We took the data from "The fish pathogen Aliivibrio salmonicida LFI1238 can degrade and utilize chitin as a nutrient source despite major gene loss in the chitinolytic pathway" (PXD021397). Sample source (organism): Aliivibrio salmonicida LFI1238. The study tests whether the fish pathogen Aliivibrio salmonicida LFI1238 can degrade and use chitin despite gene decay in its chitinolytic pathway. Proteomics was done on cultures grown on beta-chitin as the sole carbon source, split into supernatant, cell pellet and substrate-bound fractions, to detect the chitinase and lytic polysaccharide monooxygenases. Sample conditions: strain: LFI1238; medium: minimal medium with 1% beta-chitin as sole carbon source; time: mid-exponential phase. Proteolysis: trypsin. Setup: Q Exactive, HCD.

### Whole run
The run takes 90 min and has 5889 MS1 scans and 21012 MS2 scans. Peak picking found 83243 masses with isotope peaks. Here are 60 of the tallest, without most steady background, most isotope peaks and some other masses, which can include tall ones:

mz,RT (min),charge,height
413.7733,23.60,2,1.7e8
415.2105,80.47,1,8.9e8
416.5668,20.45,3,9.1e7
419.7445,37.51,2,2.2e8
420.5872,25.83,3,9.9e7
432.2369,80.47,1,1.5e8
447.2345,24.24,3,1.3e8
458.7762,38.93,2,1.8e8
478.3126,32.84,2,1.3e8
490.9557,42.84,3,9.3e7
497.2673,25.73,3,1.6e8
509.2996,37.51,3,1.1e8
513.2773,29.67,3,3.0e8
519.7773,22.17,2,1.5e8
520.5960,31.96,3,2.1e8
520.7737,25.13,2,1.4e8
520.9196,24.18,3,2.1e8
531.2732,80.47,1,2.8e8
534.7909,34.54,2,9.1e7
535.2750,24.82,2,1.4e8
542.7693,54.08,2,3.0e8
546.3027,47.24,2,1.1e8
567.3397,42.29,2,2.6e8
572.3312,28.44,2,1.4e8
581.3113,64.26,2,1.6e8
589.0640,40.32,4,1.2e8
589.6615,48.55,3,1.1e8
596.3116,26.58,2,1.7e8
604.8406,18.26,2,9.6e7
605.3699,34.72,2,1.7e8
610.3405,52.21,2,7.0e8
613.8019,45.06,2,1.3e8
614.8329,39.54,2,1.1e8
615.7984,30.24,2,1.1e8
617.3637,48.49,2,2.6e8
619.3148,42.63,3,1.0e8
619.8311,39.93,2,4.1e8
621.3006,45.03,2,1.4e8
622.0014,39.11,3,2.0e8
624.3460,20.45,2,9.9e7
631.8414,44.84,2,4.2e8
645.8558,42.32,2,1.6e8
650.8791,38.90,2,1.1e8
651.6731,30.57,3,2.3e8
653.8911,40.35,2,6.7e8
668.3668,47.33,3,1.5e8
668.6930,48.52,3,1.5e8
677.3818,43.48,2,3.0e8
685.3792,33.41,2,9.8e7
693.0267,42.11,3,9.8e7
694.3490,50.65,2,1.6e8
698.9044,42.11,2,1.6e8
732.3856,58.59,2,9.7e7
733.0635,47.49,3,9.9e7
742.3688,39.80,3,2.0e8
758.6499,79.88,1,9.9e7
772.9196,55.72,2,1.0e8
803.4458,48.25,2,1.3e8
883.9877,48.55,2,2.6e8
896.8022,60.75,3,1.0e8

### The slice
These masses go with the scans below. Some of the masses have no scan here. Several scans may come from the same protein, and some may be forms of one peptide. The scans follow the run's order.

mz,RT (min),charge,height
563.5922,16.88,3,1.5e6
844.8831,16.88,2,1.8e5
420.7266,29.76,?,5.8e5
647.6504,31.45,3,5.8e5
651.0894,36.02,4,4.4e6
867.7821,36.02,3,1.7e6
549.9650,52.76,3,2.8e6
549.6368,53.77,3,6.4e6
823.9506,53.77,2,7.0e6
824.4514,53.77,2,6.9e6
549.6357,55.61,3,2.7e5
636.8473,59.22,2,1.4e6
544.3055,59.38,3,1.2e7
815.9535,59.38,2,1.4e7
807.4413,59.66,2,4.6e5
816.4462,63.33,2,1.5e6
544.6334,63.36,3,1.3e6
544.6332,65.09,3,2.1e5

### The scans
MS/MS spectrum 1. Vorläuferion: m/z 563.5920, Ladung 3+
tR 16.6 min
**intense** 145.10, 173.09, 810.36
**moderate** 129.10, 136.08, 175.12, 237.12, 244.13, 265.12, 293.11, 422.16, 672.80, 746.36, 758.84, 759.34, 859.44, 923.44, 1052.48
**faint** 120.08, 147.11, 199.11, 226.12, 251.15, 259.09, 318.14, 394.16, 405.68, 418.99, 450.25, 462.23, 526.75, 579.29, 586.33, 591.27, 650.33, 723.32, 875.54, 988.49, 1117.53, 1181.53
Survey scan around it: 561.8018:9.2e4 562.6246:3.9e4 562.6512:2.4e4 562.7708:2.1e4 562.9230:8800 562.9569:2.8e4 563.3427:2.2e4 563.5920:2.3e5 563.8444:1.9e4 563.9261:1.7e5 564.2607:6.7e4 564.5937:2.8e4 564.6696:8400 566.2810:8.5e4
Marked peaks:
  175.12 y1
  450.25 y3
  579.29 y4
  650.33 y5
  810.36 y6
  405.68 y6++
  923.44 y7
  462.23 y7++
  1052.48 y8
  526.75 y8++
  1181.53 y9
  591.27 y9++
  672.80 y10++
  723.32 y11++
  758.84 y12++
  173.09 b2
  244.13 b3
  586.33 y5-CH4SO
  746.36 y6-CH4SO
  859.44 y7-CH4SO
  988.49 y8-CH4SO
  1117.53 y9-CH4SO
  226.12 b3-H2O
  145.10 a2
  237.12 int TY-CO
  259.09 int EE
  265.12 int TY
  293.11 int YE
  394.16 int TYE
  422.16 int YEE
  136.08 immonium Y
  759.34 y12++ 13C
Putative peptide: TAATYEEIC(+57.02)AEM(+15.99)KR
Posterior probability: 99%
From: Glyceraldehyde-3-phosphate dehydrogenase (gap, B6ENP0)

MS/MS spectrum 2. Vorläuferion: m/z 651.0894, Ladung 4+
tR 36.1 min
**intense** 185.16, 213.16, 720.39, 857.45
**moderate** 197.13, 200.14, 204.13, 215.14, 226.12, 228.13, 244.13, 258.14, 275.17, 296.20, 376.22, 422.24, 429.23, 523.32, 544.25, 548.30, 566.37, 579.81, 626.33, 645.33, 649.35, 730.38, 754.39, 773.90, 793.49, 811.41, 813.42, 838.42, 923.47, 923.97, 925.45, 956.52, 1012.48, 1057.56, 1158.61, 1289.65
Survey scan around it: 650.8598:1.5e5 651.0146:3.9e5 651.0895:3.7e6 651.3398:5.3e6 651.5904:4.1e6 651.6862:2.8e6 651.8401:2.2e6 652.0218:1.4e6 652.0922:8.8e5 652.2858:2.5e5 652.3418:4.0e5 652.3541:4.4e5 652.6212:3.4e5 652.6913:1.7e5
Marked peaks:
  275.17 y2
  376.22 y3
  548.30 y5
  649.35 y6
  720.39 y7
  857.45 y8
  429.23 y8++
  956.52 y9
  1057.56 y10
  1158.61 y11
  579.81 y11++
  1289.65 y12
  645.33 y12++
  730.38 y14++
  773.90 y15++
  838.42 y16++
  923.47 y18++
  213.16 b2
  813.42 b7
  258.14 y2-NH3
  185.16 a2
  228.13 int LN
  244.13 int DK
  544.25 int NDKW
  923.97 y18++ 13C
Putative peptide: VLNDKWGIESGLMTTVHATTATQK
Posterior probability: 99%
From: Glyceraldehyde-3-phosphate dehydrogenase (gap, B6ENP0)
Another precursor seems to contribute: AKAPVVVQFSNGGAGFFAGK, 3+, precursor 651.35. Ions: b2 200.14, y2 204.13, y4 422.24, b6 566.37, y6 626.33, y8 754.39, b8 793.49, y9 811.41, y10 925.45, y11 1012.48

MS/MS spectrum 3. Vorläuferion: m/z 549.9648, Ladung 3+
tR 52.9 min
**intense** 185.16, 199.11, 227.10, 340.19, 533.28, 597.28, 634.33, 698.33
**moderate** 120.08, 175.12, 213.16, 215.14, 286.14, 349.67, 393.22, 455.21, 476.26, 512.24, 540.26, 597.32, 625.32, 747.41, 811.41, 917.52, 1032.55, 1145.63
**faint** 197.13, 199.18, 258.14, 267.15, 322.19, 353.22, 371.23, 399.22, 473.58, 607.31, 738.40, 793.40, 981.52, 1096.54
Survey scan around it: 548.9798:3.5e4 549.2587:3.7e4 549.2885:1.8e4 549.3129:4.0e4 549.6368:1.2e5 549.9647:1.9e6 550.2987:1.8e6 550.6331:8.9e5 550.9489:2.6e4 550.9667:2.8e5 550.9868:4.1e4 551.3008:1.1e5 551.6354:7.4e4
Marked peaks:
  175.12 y1
  322.19 y2
  393.22 y3
  540.26 y4
  597.28 y5
  698.33 y6
  349.67 y6++
  811.41 y7
  981.52 y9
  1096.54 y10
  213.16 b2
  476.26 y4-CH4SO
  533.28 y5-CH4SO
  634.33 y6-CH4SO
  747.41 y7-CH4SO
  793.40 y7-H2O
  917.52 y9-CH4SO
  1032.55 y10-CH4SO
  1145.63 y11-CH4SO
  185.16 a2
  286.14 int LN(+0.98)G
  340.19 int IPE
  399.22 int LN(+0.98)GL
  455.21 int PELN(+0.98)
  512.24 int PELN(+0.98)G
  625.32 int PELN(+0.98)GL
  120.08 immonium F
Putative peptide: VIPELN(+0.98)GLLTGM(+15.99)AFR
Posterior probability: 98%
From: Glyceraldehyde-3-phosphate dehydrogenase (gap, B6ENP0)

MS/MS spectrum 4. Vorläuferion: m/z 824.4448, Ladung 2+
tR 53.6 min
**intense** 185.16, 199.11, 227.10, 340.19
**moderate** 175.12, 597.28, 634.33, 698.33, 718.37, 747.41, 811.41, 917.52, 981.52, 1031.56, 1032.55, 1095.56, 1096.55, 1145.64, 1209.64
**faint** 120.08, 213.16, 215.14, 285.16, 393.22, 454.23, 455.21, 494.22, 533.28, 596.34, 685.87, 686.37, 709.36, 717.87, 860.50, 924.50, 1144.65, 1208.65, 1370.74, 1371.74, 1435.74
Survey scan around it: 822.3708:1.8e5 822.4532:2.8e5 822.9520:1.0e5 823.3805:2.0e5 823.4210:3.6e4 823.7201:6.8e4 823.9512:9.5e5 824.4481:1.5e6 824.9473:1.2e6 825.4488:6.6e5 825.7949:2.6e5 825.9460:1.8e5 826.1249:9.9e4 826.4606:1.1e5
Same neutral mass as scan 3, at another charge. Recurring here: scan 3's b2, y1, y3, y5, y6, y7, y9 and y10.
Marked peaks:
  175.12 y1
  393.22 y3
  597.28 y5
  698.33 y6
  811.41 y7
  924.50 y8
  981.52 y9
  1096.55 y10
  1209.64 y11
  1435.74 y13
  718.37 y13++
  213.16 b2
  533.28 y5-CH4SO
  634.33 y6-CH4SO
  747.41 y7-CH4SO
  860.50 y8-CH4SO
  917.52 y9-CH4SO
  1032.55 y10-CH4SO
  686.37 y13-CH4SO++
  709.36 y13-H2O++
  185.16 a2
  340.19 int IPE
  455.21 int PELN(+0.98)
  120.08 immonium F
Putative peptide: VIPELN(+0.98)GLLTGM(+15.99)AFR
Posterior probability: 95%
From: Glyceraldehyde-3-phosphate dehydrogenase (gap, B6ENP0)

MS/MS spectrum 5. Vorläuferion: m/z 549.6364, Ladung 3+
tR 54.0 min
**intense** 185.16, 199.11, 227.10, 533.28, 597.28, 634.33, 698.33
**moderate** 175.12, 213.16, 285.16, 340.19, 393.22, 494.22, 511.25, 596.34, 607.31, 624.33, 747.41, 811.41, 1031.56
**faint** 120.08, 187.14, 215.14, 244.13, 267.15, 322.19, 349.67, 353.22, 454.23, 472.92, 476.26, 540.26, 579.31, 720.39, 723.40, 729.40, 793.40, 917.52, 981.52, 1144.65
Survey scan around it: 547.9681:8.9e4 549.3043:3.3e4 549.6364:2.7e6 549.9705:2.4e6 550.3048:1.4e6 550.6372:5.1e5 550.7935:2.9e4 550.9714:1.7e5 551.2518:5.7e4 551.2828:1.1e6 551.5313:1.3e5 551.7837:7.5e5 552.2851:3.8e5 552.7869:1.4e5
Compared with scan 3, the neutral mass is about 0.99 Da lighter. Recurring here: that scan's y2, y3, y4, y5, y6, y6++, y7 and y9.
Marked peaks:
  175.12 y1
  322.19 y2
  393.22 y3
  540.26 y4
  597.28 y5
  698.33 y6
  349.67 y6++
  811.41 y7
  981.52 y9
  213.16 b2
  723.40 b7
  476.26 y4-CH4SO
  533.28 y5-CH4SO
  634.33 y6-CH4SO
  747.41 y7-CH4SO
  793.40 y7-H2O
  917.52 y9-CH4SO
  1031.56 y10-CH4SO
  1144.65 y11-CH4SO
  185.16 a2
  187.14 int LT-CO
  199.11 int PE-CO
  215.14 int LT
  227.10 int PE
  285.16 int LNG
  340.19 int IPE
  454.23 int PELN
  511.25 int PELNG
  624.33 int PELNGL
  120.08 immonium F
Putative peptide: VIPELNGLLTGM(+15.99)AFR
Posterior probability: 99%
From: Glyceraldehyde-3-phosphate dehydrogenase (gap, B6ENP0)

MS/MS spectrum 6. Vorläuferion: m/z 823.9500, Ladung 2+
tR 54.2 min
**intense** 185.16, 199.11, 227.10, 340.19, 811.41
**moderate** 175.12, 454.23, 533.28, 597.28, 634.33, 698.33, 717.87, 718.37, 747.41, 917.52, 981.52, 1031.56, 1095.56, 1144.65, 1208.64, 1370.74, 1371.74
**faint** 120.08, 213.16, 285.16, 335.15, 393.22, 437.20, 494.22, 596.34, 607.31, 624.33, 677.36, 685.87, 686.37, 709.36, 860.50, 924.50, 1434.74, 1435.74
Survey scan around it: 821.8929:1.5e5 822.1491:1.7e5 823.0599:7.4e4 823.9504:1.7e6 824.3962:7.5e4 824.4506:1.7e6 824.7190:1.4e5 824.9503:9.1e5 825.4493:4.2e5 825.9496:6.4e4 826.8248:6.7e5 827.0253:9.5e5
The same neutral mass as scan 5, in a different charge state and at about the same time. Shared peaks include that scan's b2, y1, y3, y5, y6, y7 and y9.
Marked peaks:
  175.12 y1
  393.22 y3
  597.28 y5
  698.33 y6
  811.41 y7
  924.50 y8
  981.52 y9
  1095.56 y10
  1208.64 y11
  1434.74 y13
  717.87 y13++
  213.16 b2
  533.28 y5-CH4SO
  634.33 y6-CH4SO
  747.41 y7-CH4SO
  860.50 y8-CH4SO
  917.52 y9-CH4SO
  1031.56 y10-CH4SO
  1144.65 y11-CH4SO
  1370.74 y13-CH4SO
  685.87 y13-CH4SO++
  709.36 y13-NH3++
  185.16 a2
  285.16 int LNG
  340.19 int IPE
  454.23 int PELN
  624.33 int PELNGL
  120.08 immonium F
  686.37 y13-CH4SO++ 13C
  718.37 y13++ 13C
  1371.74 y13-CH4SO 13C
  1435.74 y13 13C
Putative peptide: VIPELNGLLTGM(+15.99)AFR
Posterior probability: 99%
From: Glyceraldehyde-3-phosphate dehydrogenase (gap, B6ENP0)

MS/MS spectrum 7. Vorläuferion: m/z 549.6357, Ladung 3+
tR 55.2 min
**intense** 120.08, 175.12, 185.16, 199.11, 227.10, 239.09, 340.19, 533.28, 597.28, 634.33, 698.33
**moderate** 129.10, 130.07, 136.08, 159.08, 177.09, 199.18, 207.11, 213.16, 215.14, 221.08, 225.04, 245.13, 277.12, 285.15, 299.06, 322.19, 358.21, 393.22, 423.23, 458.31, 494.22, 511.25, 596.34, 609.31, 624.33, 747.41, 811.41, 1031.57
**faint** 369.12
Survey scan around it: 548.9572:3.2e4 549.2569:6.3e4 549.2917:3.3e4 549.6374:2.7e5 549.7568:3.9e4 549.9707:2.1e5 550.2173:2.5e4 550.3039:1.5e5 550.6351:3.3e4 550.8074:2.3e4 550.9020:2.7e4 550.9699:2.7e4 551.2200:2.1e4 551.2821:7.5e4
Same neutral mass as scan 6, at another charge. The peaks in common include scan 6's b2, y1, y3, y5, y6 and y7.
Marked peaks:
  175.12 y1
  322.19 y2
  393.22 y3
  597.28 y5
  698.33 y6
  811.41 y7
  213.16 b2
  533.28 y5-CH4SO
  634.33 y6-CH4SO
  747.41 y7-CH4SO
  1031.57 y10-CH4SO
  185.16 a2
  285.15 int LNG
  340.19 int IPE
  511.25 int PELNG
  624.33 int PELNGL
  120.08 immonium F
Putative peptide: VIPELNGLLTGM(+15.99)AFR
Posterior probability: 99%
From: Glyceraldehyde-3-phosphate dehydrogenase (gap, B6ENP0)

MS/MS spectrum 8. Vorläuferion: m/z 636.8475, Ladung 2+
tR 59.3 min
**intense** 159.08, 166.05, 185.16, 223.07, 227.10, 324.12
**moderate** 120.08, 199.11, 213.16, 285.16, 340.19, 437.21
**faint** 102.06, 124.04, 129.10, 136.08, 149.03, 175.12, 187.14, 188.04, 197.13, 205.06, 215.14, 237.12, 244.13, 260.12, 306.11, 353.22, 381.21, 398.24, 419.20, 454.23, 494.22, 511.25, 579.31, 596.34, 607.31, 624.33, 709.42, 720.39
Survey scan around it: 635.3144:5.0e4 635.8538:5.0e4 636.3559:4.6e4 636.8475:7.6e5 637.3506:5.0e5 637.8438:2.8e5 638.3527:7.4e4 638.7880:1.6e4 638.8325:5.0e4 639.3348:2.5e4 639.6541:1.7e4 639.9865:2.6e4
Compared with scan 7, the neutral mass is about 374.20 Da lighter. The peaks in common include that scan's b2. Moved by the same mass: that scan's y5 to 223.07 (y2 here), y6 to 324.12 (y3 here), y7 to 437.21 (y4 here).
Marked peaks:
  166.05 y1
  223.07 y2
  324.12 y3
  437.21 y4
  607.31 y6
  213.16 b2
  159.08 y2-CH4SO
  205.06 y2-H2O
  260.12 y3-CH4SO
  306.11 y3-H2O
  419.20 y4-H2O
  185.16 a2
  187.14 int LT-CO
  197.13 int LT-H2O
  199.11 int PE-CO
  215.14 int LT
  227.10 int PE
  285.16 int LNG
  340.19 int IPE
  398.24 int LNGL
  454.23 int PELN
  511.25 int PELNG
  624.33 int PELNGL
  102.06 immonium E
Putative peptide: VIPELNGLLTGM(+15.99)
Posterior probability: 99%
From: Glyceraldehyde-3-phosphate dehydrogenase (gap, B6ENP0)

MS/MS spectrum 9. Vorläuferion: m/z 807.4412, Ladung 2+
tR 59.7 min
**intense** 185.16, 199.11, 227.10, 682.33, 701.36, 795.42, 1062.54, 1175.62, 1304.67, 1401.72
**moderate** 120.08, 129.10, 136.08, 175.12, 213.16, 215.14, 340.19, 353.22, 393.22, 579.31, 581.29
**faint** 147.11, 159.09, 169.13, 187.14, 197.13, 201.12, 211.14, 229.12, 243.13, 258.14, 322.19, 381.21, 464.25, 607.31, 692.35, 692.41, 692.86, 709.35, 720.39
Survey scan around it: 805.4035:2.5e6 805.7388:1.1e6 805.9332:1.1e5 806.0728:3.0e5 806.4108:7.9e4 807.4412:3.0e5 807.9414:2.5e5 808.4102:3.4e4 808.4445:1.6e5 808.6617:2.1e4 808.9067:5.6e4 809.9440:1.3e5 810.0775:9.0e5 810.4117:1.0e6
Relative to scan 7, this peptide measures about 33.02 Da lighter. Shared peaks include scan 7's b2, y1, y2 and y3.
Marked peaks:
  175.12 y1
  322.19 y2
  393.22 y3
  581.29 y5
  682.33 y6
  795.42 y7
  1062.54 y10
  1175.62 y11
  1304.67 y12
  1401.72 y13
  701.36 y13++
  213.16 b2
  579.31 y11-H2O++
  692.35 y13-H2O++
  185.16 a2
  187.14 int LT-CO
  197.13 int LT-H2O
  199.11 int PE-CO
  211.14 int IP
  215.14 int LT
  227.10 int PE
  243.13 int EL
  340.19 int IPE
  381.21 int LN(-17.03)GL
  607.31 int PELN(-17.03)GL
  120.08 immonium F
  692.86 y13-H2O++ 13C
Putative peptide: VIPELN(-17.03)GLLTGMAFR
Posterior probability: 70%
Other candidates: none of these (prob. 30%)
From: Glyceraldehyde-3-phosphate dehydrogenase (gap, B6ENP0), if the peptide is right

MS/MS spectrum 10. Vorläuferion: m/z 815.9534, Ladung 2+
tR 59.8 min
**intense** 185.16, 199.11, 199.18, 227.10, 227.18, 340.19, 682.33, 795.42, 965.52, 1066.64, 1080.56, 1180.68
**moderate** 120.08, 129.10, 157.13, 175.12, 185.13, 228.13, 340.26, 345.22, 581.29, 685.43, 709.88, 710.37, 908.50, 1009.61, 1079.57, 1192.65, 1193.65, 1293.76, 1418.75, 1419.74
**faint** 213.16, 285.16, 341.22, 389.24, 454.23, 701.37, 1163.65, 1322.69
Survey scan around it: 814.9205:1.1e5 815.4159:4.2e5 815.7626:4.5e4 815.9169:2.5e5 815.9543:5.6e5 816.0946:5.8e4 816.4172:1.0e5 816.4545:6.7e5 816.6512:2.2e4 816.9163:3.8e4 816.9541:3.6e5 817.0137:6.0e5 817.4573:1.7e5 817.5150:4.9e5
Against scan 7, the neutral mass is about 15.99 Da lighter. Shared peaks include scan 7's b2 and y1. Shifted by that mass: that scan's y5 to 581.29, y6 to 682.33, y7 to 795.42.
Marked peaks:
  175.12 y1
  581.29 y5
  682.33 y6
  795.42 y7
  908.50 y8
  965.52 y9
  1079.57 y10
  1192.65 y11
  1418.75 y13
  709.88 y13++
  213.16 b2
  701.37 y13-NH3++
  185.16 a2
  285.16 int LNG
  340.19 int IPE
  454.23 int PELN
  120.08 immonium F
  710.37 y13++ 13C
  1193.65 y11 13C
  1419.74 y13 13C
Putative peptide: VIPELNGLLTGMAFR
Posterior probability: 99%
From: Glyceraldehyde-3-phosphate dehydrogenase (gap, B6ENP0)

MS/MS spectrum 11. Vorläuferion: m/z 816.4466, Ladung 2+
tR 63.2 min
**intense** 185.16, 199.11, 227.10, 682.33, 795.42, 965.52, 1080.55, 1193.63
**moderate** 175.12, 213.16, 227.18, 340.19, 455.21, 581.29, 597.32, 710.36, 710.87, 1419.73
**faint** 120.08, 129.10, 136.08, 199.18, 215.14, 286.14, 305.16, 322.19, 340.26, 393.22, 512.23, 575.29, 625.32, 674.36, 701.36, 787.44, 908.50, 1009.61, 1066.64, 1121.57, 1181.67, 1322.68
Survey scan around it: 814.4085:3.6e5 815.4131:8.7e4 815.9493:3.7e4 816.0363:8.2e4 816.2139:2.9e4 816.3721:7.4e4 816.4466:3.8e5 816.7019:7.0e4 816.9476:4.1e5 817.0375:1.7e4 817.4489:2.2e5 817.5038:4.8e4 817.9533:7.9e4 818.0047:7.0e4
Compared with scan 10, this peptide measures about 0.99 Da heavier. Shared peaks include that scan's b2, y1, y5, y6, y7, y8 and y9. Shifted by that mass, divided by the ion's charge: scan 10's y10 to 1080.55, y11 to 1193.63, y13 to 1419.73, y13++ to 710.36.
Marked peaks:
  175.12 y1
  322.19 y2
  393.22 y3
  581.29 y5
  682.33 y6
  795.42 y7
  908.50 y8
  965.52 y9
  1080.55 y10
  1193.63 y11
  597.32 y11++
  1322.68 y12
  1419.73 y13
  710.36 y13++
  213.16 b2
  305.16 y2-NH3
  701.36 y13-H2O++
  185.16 a2
  199.11 int PE-CO
  199.18 int LL-CO
  215.14 int LT
  227.10 int PE
  227.18 int LL
  286.14 int LN(+0.98)G
  340.19 int IPE
  455.21 int PELN(+0.98)
  512.23 int PELN(+0.98)G
  625.32 int PELN(+0.98)GL
  120.08 immonium F
  710.87 y13++ 13C
Putative peptide: VIPELN(+0.98)GLLTGMAFR
Posterior probability: 99%
From: Glyceraldehyde-3-phosphate dehydrogenase (gap, B6ENP0)

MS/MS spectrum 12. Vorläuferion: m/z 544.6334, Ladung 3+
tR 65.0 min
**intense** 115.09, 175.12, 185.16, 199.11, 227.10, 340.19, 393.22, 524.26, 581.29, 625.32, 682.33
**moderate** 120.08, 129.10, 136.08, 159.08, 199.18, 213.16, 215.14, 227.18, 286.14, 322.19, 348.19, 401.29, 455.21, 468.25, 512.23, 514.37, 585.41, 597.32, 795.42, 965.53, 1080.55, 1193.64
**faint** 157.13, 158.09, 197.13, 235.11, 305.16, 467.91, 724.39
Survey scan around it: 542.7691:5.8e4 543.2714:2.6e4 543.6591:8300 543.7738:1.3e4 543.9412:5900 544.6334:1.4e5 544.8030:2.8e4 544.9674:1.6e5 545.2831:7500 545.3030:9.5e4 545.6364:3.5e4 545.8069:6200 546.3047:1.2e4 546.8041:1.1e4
Same neutral mass as scan 11, in a different charge state, but 2 min later. Shared peaks include that scan's y3, y5, y6, y7, y9, y10, y11 and y11++.
Marked peaks:
  175.12 y1
  322.19 y2
  393.22 y3
  524.26 y4
  581.29 y5
  682.33 y6
  795.42 y7
  965.53 y9
  1080.55 y10
  1193.64 y11
  597.32 y11++
  213.16 b2
  724.39 b7
  158.09 y1-NH3
  305.16 y2-NH3
  185.16 a2
  159.08 int TG
  197.13 int LT-H2O
  199.11 int PE-CO
  199.18 int LL-CO
  215.14 int LT
  227.10 int PE
  227.18 int LL
  286.14 int LN(+0.98)G
  340.19 int IPE
  455.21 int PELN(+0.98)
  512.23 int PELN(+0.98)G
  625.32 int PELN(+0.98)GL
  120.08 immonium F
Putative peptide: VIPELN(+0.98)GLLTGMAFR
Posterior probability: 99%
From: Glyceraldehyde-3-phosphate dehydrogenase (gap, B6ENP0)

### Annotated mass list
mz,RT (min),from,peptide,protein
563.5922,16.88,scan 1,TAATYEEIC(+57.02)AEM(+15.99)KR,gap
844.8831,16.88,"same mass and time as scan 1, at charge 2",TAATYEEIC(+57.02)AEM(+15.99)KR,gap
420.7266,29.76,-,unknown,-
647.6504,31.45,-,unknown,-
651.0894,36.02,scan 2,VLNDKWGIESGLMTTVHATTATQK,gap
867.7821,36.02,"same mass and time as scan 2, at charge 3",VLNDKWGIESGLMTTVHATTATQK,gap
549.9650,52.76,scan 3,VIPELN(+0.98)GLLTGM(+15.99)AFR,gap
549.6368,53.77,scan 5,VIPELNGLLTGM(+15.99)AFR,gap
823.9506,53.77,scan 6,VIPELNGLLTGM(+15.99)AFR,gap
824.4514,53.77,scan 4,VIPELN(+0.98)GLLTGM(+15.99)AFR,gap
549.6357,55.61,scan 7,VIPELNGLLTGM(+15.99)AFR,gap
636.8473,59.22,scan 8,VIPELNGLLTGM(+15.99),gap
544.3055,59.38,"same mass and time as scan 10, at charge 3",VIPELNGLLTGMAFR,gap
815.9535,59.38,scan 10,VIPELNGLLTGMAFR,gap
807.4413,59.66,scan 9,VIPELN(-17.03)GLLTGMAFR (uncertain),"gap, if the peptide is right"
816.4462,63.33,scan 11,VIPELN(+0.98)GLLTGMAFR,gap
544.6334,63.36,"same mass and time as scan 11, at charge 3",VIPELN(+0.98)GLLTGMAFR,gap
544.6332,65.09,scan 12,VIPELN(+0.98)GLLTGMAFR,gap

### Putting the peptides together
- Scans 1, 2, 3, 4, 5, 6, 7, 8, 10, 11 and 12: 4 peptides of Glyceraldehyde-3-phosphate dehydrogenase (gap, B6ENP0). These scans cover residues 160-183, 217-231 and 248-261 of its 330 residues. Scan 9 may belong here too.